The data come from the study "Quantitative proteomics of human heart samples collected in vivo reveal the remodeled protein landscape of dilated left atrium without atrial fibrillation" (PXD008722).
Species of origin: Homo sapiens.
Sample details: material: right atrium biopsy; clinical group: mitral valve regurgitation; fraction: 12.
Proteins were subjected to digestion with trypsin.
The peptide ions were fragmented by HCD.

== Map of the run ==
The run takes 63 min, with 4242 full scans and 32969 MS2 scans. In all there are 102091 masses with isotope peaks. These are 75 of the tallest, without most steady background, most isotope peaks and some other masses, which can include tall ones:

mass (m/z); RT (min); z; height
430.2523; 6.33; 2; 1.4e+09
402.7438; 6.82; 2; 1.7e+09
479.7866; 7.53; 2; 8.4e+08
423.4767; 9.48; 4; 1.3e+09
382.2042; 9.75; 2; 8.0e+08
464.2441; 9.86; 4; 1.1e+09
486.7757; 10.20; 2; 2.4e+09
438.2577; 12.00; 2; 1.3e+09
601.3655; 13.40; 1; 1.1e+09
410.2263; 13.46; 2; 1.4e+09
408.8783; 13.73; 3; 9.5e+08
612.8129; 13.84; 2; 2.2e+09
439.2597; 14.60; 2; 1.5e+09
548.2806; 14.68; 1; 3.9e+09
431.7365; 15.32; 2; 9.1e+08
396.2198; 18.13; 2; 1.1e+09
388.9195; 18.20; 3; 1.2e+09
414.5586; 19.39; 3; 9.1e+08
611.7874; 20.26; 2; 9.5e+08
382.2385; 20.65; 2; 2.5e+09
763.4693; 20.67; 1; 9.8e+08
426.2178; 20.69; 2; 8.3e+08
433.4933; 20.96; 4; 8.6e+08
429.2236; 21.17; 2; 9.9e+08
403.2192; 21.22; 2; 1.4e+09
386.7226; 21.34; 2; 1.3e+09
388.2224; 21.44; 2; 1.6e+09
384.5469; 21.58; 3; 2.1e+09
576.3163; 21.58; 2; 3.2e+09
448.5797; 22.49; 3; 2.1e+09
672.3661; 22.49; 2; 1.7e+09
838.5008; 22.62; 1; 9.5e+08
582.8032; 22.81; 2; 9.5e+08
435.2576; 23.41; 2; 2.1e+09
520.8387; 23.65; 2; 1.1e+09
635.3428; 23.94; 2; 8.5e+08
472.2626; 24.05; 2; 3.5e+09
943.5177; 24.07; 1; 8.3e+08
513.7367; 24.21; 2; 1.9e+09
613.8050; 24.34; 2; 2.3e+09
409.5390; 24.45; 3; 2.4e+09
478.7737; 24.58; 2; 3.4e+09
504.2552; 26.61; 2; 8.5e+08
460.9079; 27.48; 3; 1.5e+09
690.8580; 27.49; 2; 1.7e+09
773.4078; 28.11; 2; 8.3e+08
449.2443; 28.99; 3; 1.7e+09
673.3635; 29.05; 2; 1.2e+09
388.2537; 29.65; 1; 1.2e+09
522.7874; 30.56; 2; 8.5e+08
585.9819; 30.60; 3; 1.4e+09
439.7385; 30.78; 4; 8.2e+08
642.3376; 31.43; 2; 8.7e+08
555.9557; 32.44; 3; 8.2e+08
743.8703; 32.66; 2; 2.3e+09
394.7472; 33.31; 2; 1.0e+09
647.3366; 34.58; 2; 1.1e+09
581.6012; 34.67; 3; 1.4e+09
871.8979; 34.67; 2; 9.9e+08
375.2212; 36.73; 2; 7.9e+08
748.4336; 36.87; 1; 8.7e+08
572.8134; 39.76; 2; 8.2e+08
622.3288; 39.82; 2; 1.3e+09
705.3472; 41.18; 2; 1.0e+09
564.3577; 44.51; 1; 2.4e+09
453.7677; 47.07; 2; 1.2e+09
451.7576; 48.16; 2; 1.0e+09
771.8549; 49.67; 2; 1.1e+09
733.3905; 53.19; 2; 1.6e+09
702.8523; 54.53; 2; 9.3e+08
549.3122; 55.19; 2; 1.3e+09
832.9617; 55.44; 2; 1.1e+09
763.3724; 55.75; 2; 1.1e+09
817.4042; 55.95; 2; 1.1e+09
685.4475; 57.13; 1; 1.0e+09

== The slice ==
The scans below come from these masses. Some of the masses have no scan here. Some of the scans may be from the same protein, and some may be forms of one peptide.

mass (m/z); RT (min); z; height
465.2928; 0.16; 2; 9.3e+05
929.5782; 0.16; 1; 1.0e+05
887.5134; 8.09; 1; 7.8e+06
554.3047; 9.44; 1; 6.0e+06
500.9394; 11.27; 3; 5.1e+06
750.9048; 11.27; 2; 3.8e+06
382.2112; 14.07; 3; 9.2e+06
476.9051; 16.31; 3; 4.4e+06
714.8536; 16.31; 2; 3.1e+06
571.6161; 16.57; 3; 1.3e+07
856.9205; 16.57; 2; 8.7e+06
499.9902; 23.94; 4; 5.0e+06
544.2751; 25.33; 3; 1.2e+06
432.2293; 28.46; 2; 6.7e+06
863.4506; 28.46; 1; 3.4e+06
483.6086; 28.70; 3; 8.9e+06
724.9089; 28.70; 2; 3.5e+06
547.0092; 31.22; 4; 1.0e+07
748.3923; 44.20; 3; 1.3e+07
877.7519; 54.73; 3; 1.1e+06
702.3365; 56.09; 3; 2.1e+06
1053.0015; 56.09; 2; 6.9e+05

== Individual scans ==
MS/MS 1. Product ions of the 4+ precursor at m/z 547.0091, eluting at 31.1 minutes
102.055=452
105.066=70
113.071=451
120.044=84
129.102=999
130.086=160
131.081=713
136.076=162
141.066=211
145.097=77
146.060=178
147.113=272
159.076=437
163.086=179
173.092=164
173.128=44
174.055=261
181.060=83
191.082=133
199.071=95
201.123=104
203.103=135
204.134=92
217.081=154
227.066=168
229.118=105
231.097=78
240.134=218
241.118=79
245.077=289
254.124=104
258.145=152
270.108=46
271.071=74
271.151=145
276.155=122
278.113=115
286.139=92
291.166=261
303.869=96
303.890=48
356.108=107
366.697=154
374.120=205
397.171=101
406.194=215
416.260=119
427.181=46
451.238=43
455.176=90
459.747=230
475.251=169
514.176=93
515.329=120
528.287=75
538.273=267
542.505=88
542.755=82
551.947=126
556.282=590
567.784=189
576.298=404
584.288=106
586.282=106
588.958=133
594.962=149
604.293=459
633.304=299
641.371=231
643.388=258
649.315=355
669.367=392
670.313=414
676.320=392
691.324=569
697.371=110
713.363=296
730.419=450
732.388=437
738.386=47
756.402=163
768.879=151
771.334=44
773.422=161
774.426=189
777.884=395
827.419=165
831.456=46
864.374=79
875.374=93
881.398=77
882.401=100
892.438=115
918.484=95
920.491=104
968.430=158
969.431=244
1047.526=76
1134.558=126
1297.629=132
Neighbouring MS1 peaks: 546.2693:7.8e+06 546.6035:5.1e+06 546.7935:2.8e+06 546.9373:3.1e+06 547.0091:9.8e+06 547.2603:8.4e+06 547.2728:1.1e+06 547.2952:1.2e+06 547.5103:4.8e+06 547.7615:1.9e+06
Fragment matches: 147.11 -> y1 +K, 276.16 -> y2 +E, 475.25 -> y4 +AQ, 604.29 -> y5 +E, 732.39 -> y6 +K, 366.70 -> y6^2, 831.46 -> y7 +V, 918.48 -> y8 +S, 459.75 -> y8^2, 1047.53 -> y9 +E, 1134.56 -> y10 +S, 567.78 -> y10^2, 1297.63 -> y11 +Y, 649.32 -> y11^2, 713.36 -> y12^2 +K, 777.88 -> y13^2 +E, 827.42 -> y14^2 +V, 551.95 -> y14^3, 594.96 -> y15^3 +E, 633.30 -> y16^3 +D, 676.32 -> y17^3 +E, 159.08 -> b2 +GT, 129.10 -> y1-H2O, 130.09 -> y1-NH3, 258.15 -> y2-H2O, 586.28 -> y5-H2O, 451.24 -> y8-NH3^2, 768.88 -> y13-H2O^2, 141.07 -> b2-H2O, 270.11 -> b3-H2O, 514.18 -> b5-H2O, 882.40 -> b16-H2O^2, 131.08 -> a2, 542.51 -> parent-H2O^4, 542.76 -> parent-NH3^4, 356.11 -> internal EDE-H2O, 374.12 -> internal EDE, 102.06 -> immonium E, 136.08 -> immonium Y
Proposed peptide: GTEDEVEKYSESVKEAQEK (prob. 0.99)
From: Tropomyosin beta chain (TPM2, P07951)

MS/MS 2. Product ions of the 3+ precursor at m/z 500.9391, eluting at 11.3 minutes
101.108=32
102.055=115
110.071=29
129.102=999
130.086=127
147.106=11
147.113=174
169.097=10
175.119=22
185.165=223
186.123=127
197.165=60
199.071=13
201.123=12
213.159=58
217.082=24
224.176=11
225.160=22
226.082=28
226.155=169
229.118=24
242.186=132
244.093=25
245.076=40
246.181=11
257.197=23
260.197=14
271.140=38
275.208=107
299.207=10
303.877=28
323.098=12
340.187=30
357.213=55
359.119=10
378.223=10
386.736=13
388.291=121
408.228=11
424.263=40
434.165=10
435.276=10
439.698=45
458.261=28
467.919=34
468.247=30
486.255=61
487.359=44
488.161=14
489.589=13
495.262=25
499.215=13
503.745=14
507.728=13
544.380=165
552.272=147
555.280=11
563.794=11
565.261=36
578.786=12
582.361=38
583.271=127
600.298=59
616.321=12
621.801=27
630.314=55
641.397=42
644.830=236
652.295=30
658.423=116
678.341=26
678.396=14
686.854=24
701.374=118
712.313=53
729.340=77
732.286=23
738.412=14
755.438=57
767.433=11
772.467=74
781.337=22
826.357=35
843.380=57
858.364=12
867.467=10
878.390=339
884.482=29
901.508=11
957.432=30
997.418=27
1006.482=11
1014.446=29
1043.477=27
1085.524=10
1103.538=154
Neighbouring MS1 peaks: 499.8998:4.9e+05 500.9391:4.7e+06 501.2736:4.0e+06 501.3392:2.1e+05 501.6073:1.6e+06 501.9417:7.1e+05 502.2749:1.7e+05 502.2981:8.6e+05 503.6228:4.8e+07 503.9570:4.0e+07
Fragment matches: 147.11 -> y1 +K, 275.21 -> y2 +K, 388.29 -> y3 +L, 487.36 -> y4 +V, 544.38 -> y5 +G, 658.42 -> y6 +N, 772.47 -> y7 +N, 386.74 -> y7^2, 901.51 -> y8 +E, 630.31 -> y11^2 +DEN, 686.85 -> y12^2 +I, 242.19 -> b2 +KI, 357.21 -> b3 +D, 486.26 -> b4 +E, 600.30 -> b5 +N, 729.34 -> b6 +E, 843.38 -> b7 +N, 957.43 -> b8 +N, 1014.45 -> b9 +G, 507.73 -> b9^2, 129.10 -> y1-H2O, 130.09 -> y1-NH3, 257.20 -> y2-H2O, 641.40 -> y6-NH3, 755.44 -> y7-NH3, 378.22 -> y7-NH3^2, 884.48 -> y8-NH3, 563.79 -> y10-H2O^2, 621.80 -> y11-NH3^2, 678.34 -> y12-NH3^2, 224.18 -> b2-H2O, 225.16 -> b2-NH3, 340.19 -> b3-NH3, 468.25 -> b4-H2O, 583.27 -> b5-NH3, 712.31 -> b6-NH3, 826.36 -> b7-NH3, 997.42 -> b9-NH3, 499.22 -> b9-NH3^2, 101.11 -> a1, 458.26 -> a4, 495.26 -> parent-NH3^3, 271.14 -> internal NGV, 359.12 -> internal DEN, 488.16 -> internal DENE, 102.06 -> immonium E
Proposed peptide: KIDENENNGVLKK (prob. 0.99)
From: DDB1- and CUL4-associated factor 8 (DCAF8, Q5TAQ9)

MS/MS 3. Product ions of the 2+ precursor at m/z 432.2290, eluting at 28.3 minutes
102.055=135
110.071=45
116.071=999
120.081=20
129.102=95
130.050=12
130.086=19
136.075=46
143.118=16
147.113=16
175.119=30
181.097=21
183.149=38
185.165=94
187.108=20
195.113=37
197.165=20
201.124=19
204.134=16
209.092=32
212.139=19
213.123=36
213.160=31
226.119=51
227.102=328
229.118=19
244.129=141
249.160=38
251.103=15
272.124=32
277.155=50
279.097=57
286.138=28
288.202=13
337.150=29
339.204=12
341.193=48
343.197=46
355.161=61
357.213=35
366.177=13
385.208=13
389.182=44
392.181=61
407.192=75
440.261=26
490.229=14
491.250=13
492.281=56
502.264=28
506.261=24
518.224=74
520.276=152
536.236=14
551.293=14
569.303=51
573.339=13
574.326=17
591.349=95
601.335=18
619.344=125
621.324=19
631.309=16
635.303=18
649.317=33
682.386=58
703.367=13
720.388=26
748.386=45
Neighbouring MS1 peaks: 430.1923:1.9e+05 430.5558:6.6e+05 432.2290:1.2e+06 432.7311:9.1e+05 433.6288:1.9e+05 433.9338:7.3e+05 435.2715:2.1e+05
Fragment matches: 116.07 -> y1 +P, 244.13 -> b2 +KD, 407.19 -> b3 +Y, 520.28 -> b4 +L, 619.34 -> b5 +V, 748.39 -> b6 +E, 226.12 -> b2-H2O, 227.10 -> b2-NH3, 389.18 -> b3-H2O, 502.26 -> b4-H2O, 601.34 -> b5-H2O, 492.28 -> a4, 591.35 -> a5, 720.39 -> a6, 185.17 -> internal LV-CO, 201.12 -> internal VE-CO, 213.16 -> internal LV, 229.12 -> internal VE, 249.16 -> internal YL-CO, 251.10 -> internal DY-CO, 277.16 -> internal YL, 279.10 -> internal DY, 392.18 -> internal DYL, 491.25 -> internal DYLV, 102.06 -> immonium E, 136.08 -> immonium Y
Proposed peptide: KDYLVEP (prob. 0.98)
From: Acyl-coenzyme A thioesterase 9, mitochondrial (ACOT9, Q9Y305)

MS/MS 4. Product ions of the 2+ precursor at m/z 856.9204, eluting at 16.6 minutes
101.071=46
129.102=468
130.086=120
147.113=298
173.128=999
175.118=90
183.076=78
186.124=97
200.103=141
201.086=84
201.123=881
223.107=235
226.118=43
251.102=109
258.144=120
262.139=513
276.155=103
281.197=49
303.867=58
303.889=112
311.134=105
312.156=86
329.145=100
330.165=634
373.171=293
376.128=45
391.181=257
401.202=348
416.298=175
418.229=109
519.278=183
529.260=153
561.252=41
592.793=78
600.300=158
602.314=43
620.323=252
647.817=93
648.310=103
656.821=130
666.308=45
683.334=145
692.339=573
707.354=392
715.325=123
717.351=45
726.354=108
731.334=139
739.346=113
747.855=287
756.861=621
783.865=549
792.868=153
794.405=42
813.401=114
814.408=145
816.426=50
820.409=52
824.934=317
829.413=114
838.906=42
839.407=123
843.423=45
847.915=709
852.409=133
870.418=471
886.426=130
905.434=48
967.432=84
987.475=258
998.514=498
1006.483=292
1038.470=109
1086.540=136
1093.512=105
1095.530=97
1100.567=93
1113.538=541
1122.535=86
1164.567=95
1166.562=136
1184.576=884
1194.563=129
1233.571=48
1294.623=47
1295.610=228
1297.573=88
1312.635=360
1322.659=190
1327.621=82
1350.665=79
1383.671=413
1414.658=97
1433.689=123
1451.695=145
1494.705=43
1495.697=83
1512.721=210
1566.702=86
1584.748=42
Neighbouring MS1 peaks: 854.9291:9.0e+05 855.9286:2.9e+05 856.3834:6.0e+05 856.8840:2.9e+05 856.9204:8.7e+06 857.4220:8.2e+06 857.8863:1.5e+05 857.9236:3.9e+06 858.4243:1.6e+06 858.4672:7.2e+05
Fragment matches: 147.11 -> y1 +K, 262.14 -> y2 +D, 391.18 -> y3 +E, 519.28 -> y4 +K, 620.32 -> y5 +T, 707.35 -> y6 +S, 870.42 -> y7 +Y, 998.51 -> y8 +K, 1113.54 -> y9 +D, 1184.58 -> y10 +A, 592.79 -> y10^2, 1312.64 -> y11 +Q, 656.82 -> y11^2, 1383.67 -> y12 +A, 692.34 -> y12^2, 1512.72 -> y13 +E, 756.86 -> y13^2, 813.40 -> y14^2 +L, 201.12 -> b2 +SL, 330.17 -> b3 +E, 401.20 -> b4 +A, 529.26 -> b5 +Q, 600.30 -> b6 +A, 715.33 -> b7 +D, 843.42 -> b8 +K, 1006.48 -> b9 +Y, 1093.51 -> b10 +S, 1194.56 -> b11 +T, 1322.66 -> b12 +K, 1451.70 -> b13 +E, 726.35 -> b13^2, 783.87 -> b14^2 +D, 129.10 -> y1-H2O, 130.09 -> y1-NH3, 373.17 -> y3-H2O, 602.31 -> y5-H2O, 852.41 -> y7-H2O, 1095.53 -> y9-H2O, 1166.56 -> y10-H2O, 1294.62 -> y11-H2O, 1295.61 -> y11-NH3, 647.82 -> y11-H2O^2, 648.31 -> y11-NH3^2, 683.33 -> y12-H2O^2, 1494.71 -> y13-H2O, 1495.70 -> y13-NH3, 747.86 -> y13-H2O^2, 312.16 -> b3-H2O, 1433.69 -> b13-H2O, 717.35 -> b13-H2O^2, 173.13 -> a2, 847.92 -> parent-H2O^2, 183.08 -> internal EA-H2O, 200.10 -> internal AQ, 201.09 -> internal EA, 223.11 -> internal YS-CO, 251.10 -> internal YS, 258.14 -> internal KE, 311.13 -> internal EAQ-H2O, 329.15 -> internal EAQ, 101.07 -> immonium Q
Proposed peptide: SLEAQADKYSTKEDK (prob. 0.99)
From: Tropomyosin beta chain (TPM2, P07951)
Apparently also in the isolation window: GKLSYTQQM(+15.99)EDLKR (2+, m/z 856.93): 175.12 -> y1, 186.12 -> b2, 416.30 -> y3, 1164.57 -> y9, 1297.57 -> b11, 1327.62 -> y10, 1414.66 -> y11

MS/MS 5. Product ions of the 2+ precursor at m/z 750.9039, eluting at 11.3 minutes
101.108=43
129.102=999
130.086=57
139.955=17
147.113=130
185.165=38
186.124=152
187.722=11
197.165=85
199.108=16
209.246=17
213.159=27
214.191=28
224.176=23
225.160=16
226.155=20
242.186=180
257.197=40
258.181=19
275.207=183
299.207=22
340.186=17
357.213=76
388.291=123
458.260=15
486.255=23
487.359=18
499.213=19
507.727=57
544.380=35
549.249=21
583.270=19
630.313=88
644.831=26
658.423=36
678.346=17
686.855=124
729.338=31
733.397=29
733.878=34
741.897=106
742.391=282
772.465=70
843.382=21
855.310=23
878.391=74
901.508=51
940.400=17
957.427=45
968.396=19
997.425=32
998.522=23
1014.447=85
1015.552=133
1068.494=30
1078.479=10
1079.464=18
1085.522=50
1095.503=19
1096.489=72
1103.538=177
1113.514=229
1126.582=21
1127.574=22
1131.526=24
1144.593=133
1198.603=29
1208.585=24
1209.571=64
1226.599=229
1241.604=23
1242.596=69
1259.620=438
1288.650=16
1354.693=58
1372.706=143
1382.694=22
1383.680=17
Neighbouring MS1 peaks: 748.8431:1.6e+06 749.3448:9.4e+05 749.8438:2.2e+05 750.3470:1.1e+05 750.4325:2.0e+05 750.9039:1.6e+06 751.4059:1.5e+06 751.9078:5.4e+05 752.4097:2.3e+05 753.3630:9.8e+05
Same neutral mass as scan 2, at another charge and at about the same time. The peaks in common include scan 2's y3, y4, y5, y6, y7, y8, y11^2 and y12^2.
Fragment matches: 147.11 -> y1 +K, 275.21 -> y2 +K, 388.29 -> y3 +L, 487.36 -> y4 +V, 544.38 -> y5 +G, 658.42 -> y6 +N, 772.47 -> y7 +N, 901.51 -> y8 +E, 1015.55 -> y9 +N, 1144.59 -> y10 +E, 1259.62 -> y11 +D, 630.31 -> y11^2, 1372.71 -> y12 +I, 686.86 -> y12^2, 242.19 -> b2 +KI, 357.21 -> b3 +D, 486.26 -> b4 +E, 729.34 -> b6 +NE, 843.38 -> b7 +N, 957.43 -> b8 +N, 1014.45 -> b9 +G, 507.73 -> b9^2, 1113.51 -> b10 +V, 1226.60 -> b11 +L, 1354.69 -> b12 +K, 129.10 -> y1-H2O, 130.09 -> y1-NH3, 257.20 -> y2-H2O, 258.18 -> y2-NH3, 998.52 -> y9-NH3, 1126.58 -> y10-H2O, 1127.57 -> y10-NH3, 1241.60 -> y11-H2O, 1242.60 -> y11-NH3, 678.35 -> y12-NH3^2, 224.18 -> b2-H2O, 225.16 -> b2-NH3, 340.19 -> b3-NH3, 583.27 -> b5-NH3, 940.40 -> b8-NH3, 997.43 -> b9-NH3, 499.21 -> b9-NH3^2, 1095.50 -> b10-H2O, 1096.49 -> b10-NH3, 1208.59 -> b11-H2O, 1209.57 -> b11-NH3, 101.11 -> a1, 214.19 -> a2, 458.26 -> a4, 1085.52 -> a10, 1198.60 -> a11, 741.90 -> parent-H2O^2, 742.39 -> parent-NH3^2, 185.17 -> internal VL-CO, 213.16 -> internal VL
Proposed peptide: KIDENENNGVLKK (prob. 0.99)
From: DDB1- and CUL4-associated factor 8 (DCAF8, Q5TAQ9)

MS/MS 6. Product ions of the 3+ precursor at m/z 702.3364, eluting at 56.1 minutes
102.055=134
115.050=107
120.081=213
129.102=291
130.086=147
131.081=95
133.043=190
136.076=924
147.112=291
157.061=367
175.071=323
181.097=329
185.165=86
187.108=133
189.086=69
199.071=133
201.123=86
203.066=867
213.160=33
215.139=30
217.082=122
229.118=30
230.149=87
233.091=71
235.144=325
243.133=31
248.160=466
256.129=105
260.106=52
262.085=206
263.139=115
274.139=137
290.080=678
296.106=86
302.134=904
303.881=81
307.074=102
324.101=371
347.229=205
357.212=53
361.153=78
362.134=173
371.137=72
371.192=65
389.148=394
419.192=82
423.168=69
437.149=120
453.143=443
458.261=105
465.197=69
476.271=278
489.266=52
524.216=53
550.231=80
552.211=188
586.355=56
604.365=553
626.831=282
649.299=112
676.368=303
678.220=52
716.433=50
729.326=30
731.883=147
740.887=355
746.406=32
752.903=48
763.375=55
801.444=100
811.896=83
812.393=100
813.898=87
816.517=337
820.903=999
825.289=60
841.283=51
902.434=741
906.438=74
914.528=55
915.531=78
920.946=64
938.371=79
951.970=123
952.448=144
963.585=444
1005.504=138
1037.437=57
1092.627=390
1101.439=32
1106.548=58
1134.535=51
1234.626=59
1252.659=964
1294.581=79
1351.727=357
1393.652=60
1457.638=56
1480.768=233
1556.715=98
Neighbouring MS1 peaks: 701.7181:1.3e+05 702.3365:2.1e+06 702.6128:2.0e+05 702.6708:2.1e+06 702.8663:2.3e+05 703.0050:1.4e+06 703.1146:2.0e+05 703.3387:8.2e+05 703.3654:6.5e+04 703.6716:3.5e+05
Fragment matches: 147.11 -> y1 +K, 248.16 -> y2 +T, 347.23 -> y3 +V, 476.27 -> y4 +E, 604.37 -> y5 +K, 816.52 -> y7 +LV, 963.59 -> y8 +F, 1092.63 -> y9 +E, 1252.66 -> y10 +C(+57.02), 626.83 -> y10^2, 1351.73 -> y11 +V, 676.37 -> y11^2, 1480.77 -> y12 +E, 740.89 -> y12^2, 820.90 -> y13^2 +C(+57.02), 902.43 -> y14^2 +Y, 951.97 -> y15^2 +V, 203.07 -> b2 +SD, 302.13 -> b3 +V, 465.20 -> b4 +Y, 129.10 -> y1-H2O, 130.09 -> y1-NH3, 230.15 -> y2-H2O, 458.26 -> y4-H2O, 586.36 -> y5-H2O, 731.88 -> y12-H2O^2, 811.90 -> y13-H2O^2, 812.39 -> y13-NH3^2, 175.07 -> a2, 274.14 -> a3, 185.17 -> internal LV-CO, 201.12 -> internal VT, 213.16 -> internal LV, 229.12 -> internal EV, 235.14 -> internal VY-CO, 260.11 -> internal VC(+57.02), 262.09 -> internal C(+57.02)E-CO, 263.14 -> internal VY, 290.08 -> internal C(+57.02)E, 296.11 -> internal YC(+57.02)-CO, 324.10 -> internal YC(+57.02), 357.21 -> internal VKE, 371.14 -> internal C(+57.02)EV-H2O, 389.15 -> internal C(+57.02)EV, 423.17 -> internal VYC(+57.02), 437.15 -> internal C(+57.02)EF, 453.14 -> internal YC(+57.02)E, 489.27 -> internal EFLV, 550.23 -> internal C(+57.02)EFL, 552.21 -> internal VYC(+57.02)E, 102.06 -> immonium E, 120.08 -> immonium F, 133.04 -> immonium C(cam), 136.08 -> immonium Y
Proposed peptide: SDVYC(+57.02)EVC(+57.02)EFLVKEVTK (prob. 0.99)
From: Prosaposin (PSAP, P07602)

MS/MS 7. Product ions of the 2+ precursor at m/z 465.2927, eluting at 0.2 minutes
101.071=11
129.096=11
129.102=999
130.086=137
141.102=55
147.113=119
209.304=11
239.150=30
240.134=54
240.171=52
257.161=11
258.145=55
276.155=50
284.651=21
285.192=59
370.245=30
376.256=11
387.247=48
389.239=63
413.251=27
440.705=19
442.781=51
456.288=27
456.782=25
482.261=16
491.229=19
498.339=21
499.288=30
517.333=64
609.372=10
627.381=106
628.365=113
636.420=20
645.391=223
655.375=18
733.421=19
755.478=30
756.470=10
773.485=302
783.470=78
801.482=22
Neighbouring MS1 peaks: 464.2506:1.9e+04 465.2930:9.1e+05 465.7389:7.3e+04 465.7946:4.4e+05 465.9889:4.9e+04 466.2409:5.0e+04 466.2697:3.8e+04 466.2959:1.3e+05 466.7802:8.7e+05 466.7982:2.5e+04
Fragment matches: 147.11 -> y1 +K, 276.16 -> y2 +E, 389.24 -> y3 +L, 801.48 -> y7, 783.47 -> b7, 129.10 -> y1-H2O, 130.09 -> y1-NH3, 258.15 -> y2-H2O, 636.42 -> b6-H2O, 755.48 -> a7, 456.29 -> parent-H2O^2, 456.78 -> parent-NH3^2
Proposed peptide: KGNKLLEK (prob. 0.85) or KGNLKLEK (prob. 0.10)
From: Ribosomal RNA processing protein 1 homolog B (RRP1B, Q14684)

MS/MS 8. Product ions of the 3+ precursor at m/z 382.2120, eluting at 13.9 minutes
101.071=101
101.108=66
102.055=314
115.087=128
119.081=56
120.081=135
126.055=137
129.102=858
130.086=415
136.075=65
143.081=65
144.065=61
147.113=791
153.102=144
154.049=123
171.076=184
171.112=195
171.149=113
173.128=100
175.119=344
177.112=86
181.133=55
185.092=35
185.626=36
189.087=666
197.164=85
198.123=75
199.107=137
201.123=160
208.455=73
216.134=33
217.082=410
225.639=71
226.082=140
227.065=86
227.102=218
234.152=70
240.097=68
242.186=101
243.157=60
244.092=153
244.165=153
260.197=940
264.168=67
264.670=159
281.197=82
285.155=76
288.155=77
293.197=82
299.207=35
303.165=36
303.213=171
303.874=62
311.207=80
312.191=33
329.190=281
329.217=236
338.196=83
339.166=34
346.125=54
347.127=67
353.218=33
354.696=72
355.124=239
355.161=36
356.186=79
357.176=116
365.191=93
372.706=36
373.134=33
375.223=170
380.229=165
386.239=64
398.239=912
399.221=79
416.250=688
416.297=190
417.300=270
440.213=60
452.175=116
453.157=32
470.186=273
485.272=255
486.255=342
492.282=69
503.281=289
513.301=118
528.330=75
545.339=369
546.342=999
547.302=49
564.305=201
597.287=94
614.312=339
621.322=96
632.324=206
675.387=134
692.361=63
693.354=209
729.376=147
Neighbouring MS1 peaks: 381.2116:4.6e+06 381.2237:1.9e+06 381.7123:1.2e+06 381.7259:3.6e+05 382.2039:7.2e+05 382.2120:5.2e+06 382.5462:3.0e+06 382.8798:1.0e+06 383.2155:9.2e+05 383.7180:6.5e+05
Fragment matches: 147.11 -> y1 +K, 260.20 -> y2 +I, 375.22 -> y3 +D, 503.28 -> y4 +Q, 632.32 -> y5 +E, 729.38 -> y6 +P, 365.19 -> y6^2, 216.13 -> b2 +KS, 329.22 -> b3 +L, 416.25 -> b4 +S, 513.30 -> b5 +P, 129.10 -> y1-H2O, 130.09 -> y1-NH3, 242.19 -> y2-H2O, 485.27 -> y4-H2O, 486.26 -> y4-NH3, 614.31 -> y5-H2O, 356.19 -> y6-H2O^2, 198.12 -> b2-H2O, 199.11 -> b2-NH3, 311.21 -> b3-H2O, 312.19 -> b3-NH3, 398.24 -> b4-H2O, 399.22 -> b4-NH3, 101.11 -> a1, 288.16 -> internal SLS, 355.12 -> internal EQD-H2O, 355.16 -> internal PEQ, 357.18 -> internal QDI, 373.13 -> internal EQD, 470.19 -> internal PEQD, 101.07 -> immonium Q, 102.06 -> immonium E
Proposed peptide: KSLSPEQDIK (prob. 0.99)
From: Acyl-coenzyme A thioesterase 9, mitochondrial (ACOT9, Q9Y305)

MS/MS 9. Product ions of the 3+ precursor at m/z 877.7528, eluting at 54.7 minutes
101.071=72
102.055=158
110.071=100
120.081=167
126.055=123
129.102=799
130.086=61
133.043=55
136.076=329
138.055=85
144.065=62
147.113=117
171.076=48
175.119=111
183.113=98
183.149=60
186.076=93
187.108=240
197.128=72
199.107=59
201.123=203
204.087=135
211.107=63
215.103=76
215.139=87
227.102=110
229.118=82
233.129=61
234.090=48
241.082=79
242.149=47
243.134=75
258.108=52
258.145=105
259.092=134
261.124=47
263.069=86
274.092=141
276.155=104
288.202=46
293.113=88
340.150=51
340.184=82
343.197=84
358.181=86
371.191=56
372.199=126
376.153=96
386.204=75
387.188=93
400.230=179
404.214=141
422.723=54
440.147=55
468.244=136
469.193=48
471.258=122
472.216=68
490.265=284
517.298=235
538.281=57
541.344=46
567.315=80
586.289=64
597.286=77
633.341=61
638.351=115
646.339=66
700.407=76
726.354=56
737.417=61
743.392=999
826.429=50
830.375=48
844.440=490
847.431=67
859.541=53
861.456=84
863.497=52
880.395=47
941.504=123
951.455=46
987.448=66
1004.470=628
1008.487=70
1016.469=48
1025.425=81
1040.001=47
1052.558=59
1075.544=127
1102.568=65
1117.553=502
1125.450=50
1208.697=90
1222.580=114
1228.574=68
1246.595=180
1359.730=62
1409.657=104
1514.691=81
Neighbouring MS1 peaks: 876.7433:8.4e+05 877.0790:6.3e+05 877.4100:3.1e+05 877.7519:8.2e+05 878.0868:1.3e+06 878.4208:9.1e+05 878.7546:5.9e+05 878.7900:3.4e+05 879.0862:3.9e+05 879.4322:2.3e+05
Fragment matches: 147.11 -> y1 +K, 276.16 -> y2 +E, 404.21 -> y3 +Q, 517.30 -> y4 +L, 646.34 -> y5 +E, 743.39 -> y6 +P, 372.20 -> y6^2, 844.44 -> y7 +T, 422.72 -> y7^2, 1004.47 -> y8 +C(+57.02), 1117.55 -> y9 +L, 1246.60 -> y10 +E, 1409.66 -> y11 +Y, 215.10 -> b2 +DV, 343.20 -> b3 +K, 490.27 -> b4 +F, 700.41 -> b6 +PL, 847.43 -> b7 +M(+15.99), 1075.54 -> b9 +LD, 538.28 -> b9^2, 1222.58 -> b10 +M(+15.99), 1514.69 -> b12 +YE, 129.10 -> y1-H2O, 130.09 -> y1-NH3, 258.15 -> y2-H2O, 386.20 -> y3-H2O, 387.19 -> y3-NH3, 826.43 -> y7-H2O, 987.45 -> y8-NH3, 187.11 -> a2, 199.11 -> internal TP, 201.12 -> internal LD-CO, 215.14 -> internal EL-CO, 227.10 -> internal PE, 229.12 -> internal LD, 242.15 -> internal LQ, 243.13 -> internal EL, 258.11 -> internal QE, 261.12 -> internal LM(+15.99), 263.07 -> internal DM(+15.99), 293.11 -> internal YE, 340.18 -> internal PEL, 358.18 -> internal PLM(+15.99), 371.19 -> internal ELQ, 376.15 -> internal M(+15.99)LD, 440.15 -> internal M(+15.99)YE, 468.24 -> internal PELQ, 586.29 -> internal PLM(+15.99)LD, 597.29 -> internal PELQE, 101.07 -> immonium Q, 102.06 -> immonium E, 120.08 -> immonium F, 133.04 -> immonium C(cam), 136.08 -> immonium Y
Proposed peptide: DVKFPLM(+15.99)LDM(+15.99)YELC(+57.02)TPELQEK (prob. 0.99)
From: Ubiquitin carboxyl-terminal hydrolase 14 (USP14, P54578)

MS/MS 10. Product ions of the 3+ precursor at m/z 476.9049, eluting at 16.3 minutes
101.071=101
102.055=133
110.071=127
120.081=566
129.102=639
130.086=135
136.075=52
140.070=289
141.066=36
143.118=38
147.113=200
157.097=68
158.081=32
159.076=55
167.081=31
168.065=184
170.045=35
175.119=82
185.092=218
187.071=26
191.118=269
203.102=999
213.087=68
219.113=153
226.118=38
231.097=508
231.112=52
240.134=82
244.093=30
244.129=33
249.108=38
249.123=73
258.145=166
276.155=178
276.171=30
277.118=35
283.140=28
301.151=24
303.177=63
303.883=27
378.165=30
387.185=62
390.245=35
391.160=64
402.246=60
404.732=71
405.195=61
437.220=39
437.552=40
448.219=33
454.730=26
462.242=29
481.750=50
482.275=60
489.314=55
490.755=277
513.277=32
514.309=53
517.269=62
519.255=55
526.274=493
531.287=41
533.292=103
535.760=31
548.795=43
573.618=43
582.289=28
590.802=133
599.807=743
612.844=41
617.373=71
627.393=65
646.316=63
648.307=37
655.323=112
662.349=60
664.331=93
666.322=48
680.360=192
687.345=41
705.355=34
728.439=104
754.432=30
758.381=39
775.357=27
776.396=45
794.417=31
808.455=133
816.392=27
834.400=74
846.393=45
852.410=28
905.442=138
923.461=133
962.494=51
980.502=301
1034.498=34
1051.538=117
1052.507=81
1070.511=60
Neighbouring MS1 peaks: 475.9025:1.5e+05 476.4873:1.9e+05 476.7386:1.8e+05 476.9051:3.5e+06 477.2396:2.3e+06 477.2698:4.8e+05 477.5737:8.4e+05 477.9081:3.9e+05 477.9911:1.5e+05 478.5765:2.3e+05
Fragment matches: 147.11 -> y1 +K, 276.16 -> y2 +E, 405.20 -> y3 +E, 203.10 -> y3^2, 533.29 -> y4 +K, 680.36 -> y5 +F, 808.46 -> y6 +K, 404.73 -> y6^2, 462.24 -> y7^2 +D, 980.50 -> y8 +G, 490.76 -> y8^2, 1051.54 -> y9 +A, 526.27 -> y9^2, 599.81 -> y10^2 +F, 664.33 -> y11^2 +E, 231.10 -> b2 +TE, 378.17 -> b3 +F, 129.10 -> y1-H2O, 130.09 -> y1-NH3, 258.15 -> y2-H2O, 387.19 -> y3-H2O, 662.35 -> y5-H2O, 962.49 -> y8-H2O, 481.75 -> y8-H2O^2, 517.27 -> y9-H2O^2, 590.80 -> y10-H2O^2, 655.32 -> y11-H2O^2, 213.09 -> b2-H2O, 191.12 -> internal FA-CO, 219.11 -> internal FA, 244.09 -> internal AGD, 244.13 -> internal DK, 249.12 -> internal EF-CO, 276.17 -> internal KF, 277.12 -> internal EF, 301.15 -> internal GDK, 391.16 -> internal FAGD, 448.22 -> internal GDKF, 102.06 -> immonium E, 120.08 -> immonium F
Proposed peptide: TEFAGDKFKEEK (prob. 0.99)
From: Mitochondrial import inner membrane translocase subunit TIM44 (TIMM44, O43615)

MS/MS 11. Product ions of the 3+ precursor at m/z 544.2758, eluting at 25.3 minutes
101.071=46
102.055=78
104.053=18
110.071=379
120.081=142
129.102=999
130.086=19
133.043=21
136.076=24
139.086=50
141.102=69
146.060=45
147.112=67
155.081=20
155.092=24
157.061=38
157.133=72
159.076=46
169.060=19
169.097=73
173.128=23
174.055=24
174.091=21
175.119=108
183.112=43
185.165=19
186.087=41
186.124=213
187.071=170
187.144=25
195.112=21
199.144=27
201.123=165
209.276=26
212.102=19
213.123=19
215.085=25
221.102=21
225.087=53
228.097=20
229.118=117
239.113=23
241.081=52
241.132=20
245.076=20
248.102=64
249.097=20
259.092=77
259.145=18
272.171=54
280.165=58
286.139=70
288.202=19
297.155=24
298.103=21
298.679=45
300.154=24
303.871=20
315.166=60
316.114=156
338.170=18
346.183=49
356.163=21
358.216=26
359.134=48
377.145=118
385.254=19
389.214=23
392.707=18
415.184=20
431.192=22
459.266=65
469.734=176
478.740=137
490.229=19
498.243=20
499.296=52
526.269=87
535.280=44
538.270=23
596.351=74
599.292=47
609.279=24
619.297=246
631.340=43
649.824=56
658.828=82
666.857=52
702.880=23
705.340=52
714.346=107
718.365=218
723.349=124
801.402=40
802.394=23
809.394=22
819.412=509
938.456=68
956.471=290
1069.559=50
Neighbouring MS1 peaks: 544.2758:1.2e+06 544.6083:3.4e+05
Fragment matches: 175.12 -> y1 +R, 346.18 -> y3 +NG, 459.27 -> y4 +I, 619.30 -> y5 +C(+57.02), 718.37 -> y6 +V, 819.41 -> y7 +T, 956.47 -> y8 +H, 478.74 -> y8^2, 1069.56 -> y9 +I, 535.28 -> y9^2, 658.83 -> y11^2 +GW(+3.99), 723.35 -> y12^2 +E, 186.12 -> b2 +GK, 315.17 -> b3 +E, 801.40 -> y7-H2O, 938.46 -> y8-H2O, 469.73 -> y8-H2O^2, 649.82 -> y11-H2O^2, 714.35 -> y12-H2O^2, 169.10 -> b2-NH3, 297.16 -> b3-H2O, 538.27 -> parent-H2O^3, 159.08 -> internal EG-CO, 169.06 -> internal EG-H2O, 173.13 -> internal TV-CO, 183.11 -> internal TV-H2O, 187.07 -> internal EG, 201.12 -> internal TV, 221.10 -> internal HT-H2O, 239.11 -> internal HT, 248.10 -> internal GW(+3.99), 359.13 -> internal EGW(+3.99)-H2O, 377.15 -> internal EGW(+3.99), 490.23 -> internal EGW(+3.99)I, 498.24 -> internal GW(+3.99)IH, 102.06 -> immonium E, 110.07 -> immonium H, 133.04 -> immonium C(cam)
Proposed peptide: GKEGW(+3.99)IHTVC(+57.02)INGR (prob. 0.90)
From: Complement factor H (CFH, P08603)

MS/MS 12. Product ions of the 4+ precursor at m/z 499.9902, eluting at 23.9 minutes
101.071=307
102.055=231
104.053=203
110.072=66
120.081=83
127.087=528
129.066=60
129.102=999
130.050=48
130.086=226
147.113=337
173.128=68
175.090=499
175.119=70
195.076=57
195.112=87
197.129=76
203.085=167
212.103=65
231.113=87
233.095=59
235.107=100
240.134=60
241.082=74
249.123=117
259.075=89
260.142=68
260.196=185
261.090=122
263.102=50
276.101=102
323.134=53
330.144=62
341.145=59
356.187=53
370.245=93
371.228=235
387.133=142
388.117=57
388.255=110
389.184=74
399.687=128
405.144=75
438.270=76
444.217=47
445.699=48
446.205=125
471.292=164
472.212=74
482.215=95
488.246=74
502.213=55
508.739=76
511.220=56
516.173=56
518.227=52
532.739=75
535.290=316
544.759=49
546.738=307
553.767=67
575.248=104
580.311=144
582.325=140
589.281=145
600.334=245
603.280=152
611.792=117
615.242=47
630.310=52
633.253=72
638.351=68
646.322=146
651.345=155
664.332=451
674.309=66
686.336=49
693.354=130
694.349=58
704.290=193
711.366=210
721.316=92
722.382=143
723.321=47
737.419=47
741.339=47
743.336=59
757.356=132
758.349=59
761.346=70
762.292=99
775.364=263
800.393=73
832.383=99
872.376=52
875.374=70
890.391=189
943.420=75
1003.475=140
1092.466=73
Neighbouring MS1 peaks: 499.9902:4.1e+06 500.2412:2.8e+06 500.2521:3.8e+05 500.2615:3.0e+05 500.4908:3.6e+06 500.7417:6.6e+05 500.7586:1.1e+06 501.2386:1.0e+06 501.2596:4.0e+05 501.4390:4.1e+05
Fragment matches: 147.11 -> y1 +K, 260.20 -> y2 +L, 388.26 -> y3 +Q, 535.29 -> y4 +M(+15.99), 664.33 -> y5 +E, 203.09 -> b2 +AM, 446.21 -> b4 +KD, 575.25 -> b5 +E, 704.29 -> b6 +E, 832.38 -> b7 +K, 482.22 -> b8^2 +M, 1092.47 -> b9 +E, 546.74 -> b9^2, 603.28 -> b10^2 +L, 129.10 -> y1-H2O, 130.09 -> y1-NH3, 370.25 -> y3-H2O, 371.23 -> y3-NH3, 471.29 -> y4-CH4SO, 600.33 -> y5-CH4SO, 646.32 -> y5-H2O, 775.36 -> y6-NH3, 723.32 -> b12-NH3^2, 175.09 -> a2, 387.13 -> internal QEM(+15.99)-H2O, 389.18 -> internal EKM, 405.14 -> internal QEM(+15.99), 502.21 -> internal KDEE, 518.23 -> internal EEKM, 101.07 -> immonium Q, 102.06 -> immonium E, 104.05 -> immonium M
Proposed peptide: AMKDEEKMELQEM(+15.99)QLK (prob. 0.50) or AMKDEEKMEIQEM(+15.99)QLK (prob. 0.50)
From: Tropomyosin beta chain (TPM2, P07951) (or a close relative)

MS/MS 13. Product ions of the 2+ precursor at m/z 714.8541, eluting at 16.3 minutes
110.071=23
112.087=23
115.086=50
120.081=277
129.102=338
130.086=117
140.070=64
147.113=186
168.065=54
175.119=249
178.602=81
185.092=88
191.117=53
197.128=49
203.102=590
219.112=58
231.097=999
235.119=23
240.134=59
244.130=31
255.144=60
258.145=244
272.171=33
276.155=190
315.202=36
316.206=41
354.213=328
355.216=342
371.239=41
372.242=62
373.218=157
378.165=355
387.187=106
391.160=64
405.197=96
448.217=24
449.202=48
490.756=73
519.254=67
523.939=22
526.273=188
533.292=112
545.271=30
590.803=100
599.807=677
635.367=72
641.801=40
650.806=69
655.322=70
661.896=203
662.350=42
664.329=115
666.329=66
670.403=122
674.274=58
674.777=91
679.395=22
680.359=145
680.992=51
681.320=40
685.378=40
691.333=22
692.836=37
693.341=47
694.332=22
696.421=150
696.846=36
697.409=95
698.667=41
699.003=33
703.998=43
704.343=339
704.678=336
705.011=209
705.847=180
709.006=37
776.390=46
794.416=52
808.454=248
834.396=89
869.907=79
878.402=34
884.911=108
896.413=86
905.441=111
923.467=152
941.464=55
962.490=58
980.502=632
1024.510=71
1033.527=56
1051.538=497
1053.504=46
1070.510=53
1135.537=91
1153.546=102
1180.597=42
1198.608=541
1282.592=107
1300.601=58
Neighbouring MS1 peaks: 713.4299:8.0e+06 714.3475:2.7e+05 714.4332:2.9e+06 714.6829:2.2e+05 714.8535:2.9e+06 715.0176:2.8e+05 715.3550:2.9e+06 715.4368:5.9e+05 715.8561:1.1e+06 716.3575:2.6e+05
The same neutral mass as scan 10, in a different charge state and at about the same time. The peaks in common include scan 10's y5, y6, y8, y8^2, y9, y9^2, y10^2 and y11^2.
Fragment matches: 147.11 -> y1 +K, 276.16 -> y2 +E, 405.20 -> y3 +E, 533.29 -> y4 +K, 680.36 -> y5 +F, 808.45 -> y6 +K, 980.50 -> y8 +GD, 490.76 -> y8^2, 1051.54 -> y9 +A, 526.27 -> y9^2, 1198.61 -> y10 +F, 599.81 -> y10^2, 664.33 -> y11^2 +E, 231.10 -> b2 +TE, 378.17 -> b3 +F, 449.20 -> b4 +A, 896.41 -> b8, 1024.51 -> b9 +K, 1153.55 -> b10 +E, 1282.59 -> b11 +E, 641.80 -> b11^2, 129.10 -> y1-H2O, 130.09 -> y1-NH3, 258.15 -> y2-H2O, 387.19 -> y3-H2O, 662.35 -> y5-H2O, 962.49 -> y8-H2O, 1033.53 -> y9-H2O, 1180.60 -> y10-H2O, 590.80 -> y10-H2O^2, 655.32 -> y11-H2O^2, 878.40 -> b8-H2O, 1135.54 -> b10-H2O, 203.10 -> a2, 705.85 -> parent-H2O^2, 191.12 -> internal FA-CO, 219.11 -> internal FA, 244.13 -> internal DK, 391.16 -> internal FAGD, 448.22 -> internal GDKF, 120.08 -> immonium F
Proposed peptide: TEFAGDKFKEEK (prob. 0.99)
From: Mitochondrial import inner membrane translocase subunit TIM44 (TIMM44, O43615)

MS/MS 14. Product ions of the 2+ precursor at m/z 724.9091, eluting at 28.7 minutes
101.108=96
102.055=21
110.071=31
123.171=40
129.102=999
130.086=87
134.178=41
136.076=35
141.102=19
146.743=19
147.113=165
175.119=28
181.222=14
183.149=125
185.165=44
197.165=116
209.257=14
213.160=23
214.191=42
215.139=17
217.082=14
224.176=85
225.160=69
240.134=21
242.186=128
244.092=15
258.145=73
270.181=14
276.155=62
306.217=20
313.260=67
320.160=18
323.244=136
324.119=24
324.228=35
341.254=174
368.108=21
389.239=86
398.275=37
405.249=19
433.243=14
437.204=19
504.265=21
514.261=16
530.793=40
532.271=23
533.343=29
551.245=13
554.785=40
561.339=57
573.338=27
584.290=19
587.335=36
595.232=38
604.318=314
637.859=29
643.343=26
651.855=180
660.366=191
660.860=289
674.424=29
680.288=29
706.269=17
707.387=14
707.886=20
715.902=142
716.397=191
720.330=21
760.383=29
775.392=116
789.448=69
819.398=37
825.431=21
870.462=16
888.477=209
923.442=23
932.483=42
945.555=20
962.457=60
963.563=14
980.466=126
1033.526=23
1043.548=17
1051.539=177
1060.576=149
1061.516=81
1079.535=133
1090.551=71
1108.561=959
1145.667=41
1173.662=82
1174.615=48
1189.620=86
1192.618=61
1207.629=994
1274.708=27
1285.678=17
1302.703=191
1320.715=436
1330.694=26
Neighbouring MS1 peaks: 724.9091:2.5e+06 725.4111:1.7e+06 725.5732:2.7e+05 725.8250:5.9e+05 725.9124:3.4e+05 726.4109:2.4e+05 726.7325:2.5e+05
Fragment matches: 147.11 -> y1 +K, 276.16 -> y2 +E, 389.24 -> y3 +L, 504.27 -> y4 +N(+0.98), 660.37 -> y5 +R, 775.39 -> y6 +D, 888.48 -> y7 +L, 1051.54 -> y8 +Y, 1108.56 -> y9 +G, 554.79 -> y9^2, 1207.63 -> y10 +V, 604.32 -> y10^2, 1320.72 -> y11 +L, 660.86 -> y11^2, 242.19 -> b2 +KL, 341.25 -> b3 +V, 398.28 -> b4 +G, 561.34 -> b5 +Y, 674.42 -> b6 +L, 789.45 -> b7 +D, 945.56 -> b8 +R, 1060.58 -> b9 +N(+0.98), 530.79 -> b9^2, 1173.66 -> b10 +L, 587.34 -> b10^2, 1302.70 -> b11 +E, 651.86 -> b11^2, 129.10 -> y1-H2O, 130.09 -> y1-NH3, 258.15 -> y2-H2O, 643.34 -> y5-NH3, 870.46 -> y7-H2O, 1033.53 -> y8-H2O, 1090.55 -> y9-H2O, 1189.62 -> y10-H2O, 224.18 -> b2-H2O, 225.16 -> b2-NH3, 323.24 -> b3-H2O, 324.23 -> b3-NH3, 1043.55 -> b9-NH3, 1285.68 -> b11-NH3, 101.11 -> a1, 214.19 -> a2, 313.26 -> a3, 533.34 -> a5, 1145.67 -> a10, 1274.71 -> a11, 715.90 -> parent-H2O^2, 716.40 -> parent-NH3^2, 185.17 -> internal LV-CO, 213.16 -> internal LV, 270.18 -> internal LVG, 320.16 -> internal VGY, 433.24 -> internal LVGY, 514.26 -> internal RN(+0.98)LE, 102.06 -> immonium E, 136.08 -> immonium Y
Proposed peptide: KLVGYLDRN(+0.98)LEK (prob. 0.99)
From: Prosaposin (PSAP, P07602)

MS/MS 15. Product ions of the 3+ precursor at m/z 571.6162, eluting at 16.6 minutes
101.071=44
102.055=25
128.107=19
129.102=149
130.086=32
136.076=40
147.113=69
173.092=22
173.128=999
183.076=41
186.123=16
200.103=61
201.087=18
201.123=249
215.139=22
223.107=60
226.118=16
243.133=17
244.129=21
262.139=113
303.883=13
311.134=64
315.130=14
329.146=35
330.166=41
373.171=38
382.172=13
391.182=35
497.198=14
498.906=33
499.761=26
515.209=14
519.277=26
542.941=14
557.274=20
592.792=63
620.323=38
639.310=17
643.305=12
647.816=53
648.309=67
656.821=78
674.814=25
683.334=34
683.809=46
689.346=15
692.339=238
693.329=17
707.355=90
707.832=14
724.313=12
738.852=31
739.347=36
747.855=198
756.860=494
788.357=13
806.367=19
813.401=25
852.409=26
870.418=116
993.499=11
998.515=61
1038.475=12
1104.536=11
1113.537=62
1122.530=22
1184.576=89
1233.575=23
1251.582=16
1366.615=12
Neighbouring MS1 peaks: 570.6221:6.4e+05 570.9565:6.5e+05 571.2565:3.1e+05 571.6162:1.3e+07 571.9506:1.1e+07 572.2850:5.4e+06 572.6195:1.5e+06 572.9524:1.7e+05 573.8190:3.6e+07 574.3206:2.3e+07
The same neutral mass as scan 4, at another charge and at about the same time. The peaks in common include scan 4's y8, y9, y10, y10^2, y11^2, y12^2, y13^2 and y14^2.
Fragment matches: 147.11 -> y1 +K, 262.14 -> y2 +D, 391.18 -> y3 +E, 519.28 -> y4 +K, 620.32 -> y5 +T, 707.36 -> y6 +S, 870.42 -> y7 +Y, 998.52 -> y8 +K, 499.76 -> y8^2, 1113.54 -> y9 +D, 557.27 -> y9^2, 1184.58 -> y10 +A, 592.79 -> y10^2, 656.82 -> y11^2 +Q, 692.34 -> y12^2 +A, 756.86 -> y13^2 +E, 813.40 -> y14^2 +L, 201.12 -> b2 +SL, 330.17 -> b3 +E, 129.10 -> y1-H2O, 130.09 -> y1-NH3, 244.13 -> y2-H2O, 373.17 -> y3-H2O, 689.35 -> y6-H2O, 852.41 -> y7-H2O, 647.82 -> y11-H2O^2, 648.31 -> y11-NH3^2, 683.33 -> y12-H2O^2, 747.86 -> y13-H2O^2, 173.13 -> a2, 173.09 -> internal EA-CO, 183.08 -> internal EA-H2O, 200.10 -> internal AQ, 201.09 -> internal EA, 215.14 -> internal LE-CO, 243.13 -> internal LE, 311.13 -> internal EAQ-H2O, 315.13 -> internal QAD, 329.15 -> internal EAQ, 101.07 -> immonium Q, 102.06 -> immonium E, 136.08 -> immonium Y
Proposed peptide: SLEAQADKYSTKEDK (prob. 0.99)
From: Tropomyosin beta chain (TPM2, P07951)

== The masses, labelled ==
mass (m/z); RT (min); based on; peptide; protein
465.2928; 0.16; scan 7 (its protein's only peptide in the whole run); KGNKLLEK; RRP1B (rests on one peptide)
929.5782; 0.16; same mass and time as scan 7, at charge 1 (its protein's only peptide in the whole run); KGNKLLEK; RRP1B (rests on one peptide)
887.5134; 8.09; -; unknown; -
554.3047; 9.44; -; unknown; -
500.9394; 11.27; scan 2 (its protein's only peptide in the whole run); KIDENENNGVLKK; DCAF8 (rests on one peptide)
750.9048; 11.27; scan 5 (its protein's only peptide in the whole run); KIDENENNGVLKK; DCAF8 (rests on one peptide)
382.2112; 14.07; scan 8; KSLSPEQDIK; ACOT9
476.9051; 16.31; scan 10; TEFAGDKFKEEK; TIMM44
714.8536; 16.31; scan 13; TEFAGDKFKEEK; TIMM44
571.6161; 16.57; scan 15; SLEAQADKYSTKEDK; TPM2
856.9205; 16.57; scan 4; SLEAQADKYSTKEDK; TPM2
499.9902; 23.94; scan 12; AMKDEEKMELQEM(+15.99)QLK (I or L uncertain); TPM2 (or a close relative)
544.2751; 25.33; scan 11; GKEGW(+3.99)IHTVC(+57.02)INGR; CFH
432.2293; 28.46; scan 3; KDYLVEP; ACOT9
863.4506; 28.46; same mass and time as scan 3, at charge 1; KDYLVEP; ACOT9
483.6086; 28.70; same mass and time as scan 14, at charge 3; KLVGYLDRN(+0.98)LEK; PSAP
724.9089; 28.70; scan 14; KLVGYLDRN(+0.98)LEK; PSAP
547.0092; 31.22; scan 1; GTEDEVEKYSESVKEAQEK; TPM2
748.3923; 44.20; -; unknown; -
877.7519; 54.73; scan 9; DVKFPLM(+15.99)LDM(+15.99)YELC(+57.02)TPELQEK; USP14
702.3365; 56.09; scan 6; SDVYC(+57.02)EVC(+57.02)EFLVKEVTK; PSAP
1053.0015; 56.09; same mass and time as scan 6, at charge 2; SDVYC(+57.02)EVC(+57.02)EFLVKEVTK; PSAP

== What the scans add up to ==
- Scans 1, 4, 12 and 15: 3 peptides of Tropomyosin beta chain (TPM2, P07951). These scans cover residues 52-70, 134-149 and 206-220 of its 284 residues. 1 of the peptides could also come from a close relative.
- Scans 3 and 8: 2 peptides of Acyl-coenzyme A thioesterase 9, mitochondrial (ACOT9, Q9Y305). These scans cover residues 157-166 and 433-439 of its 439 residues.
- Scans 6 and 14: 2 peptides of Prosaposin (PSAP, P07602). These scans cover residues 311-327 and 414-425 of its 524 residues.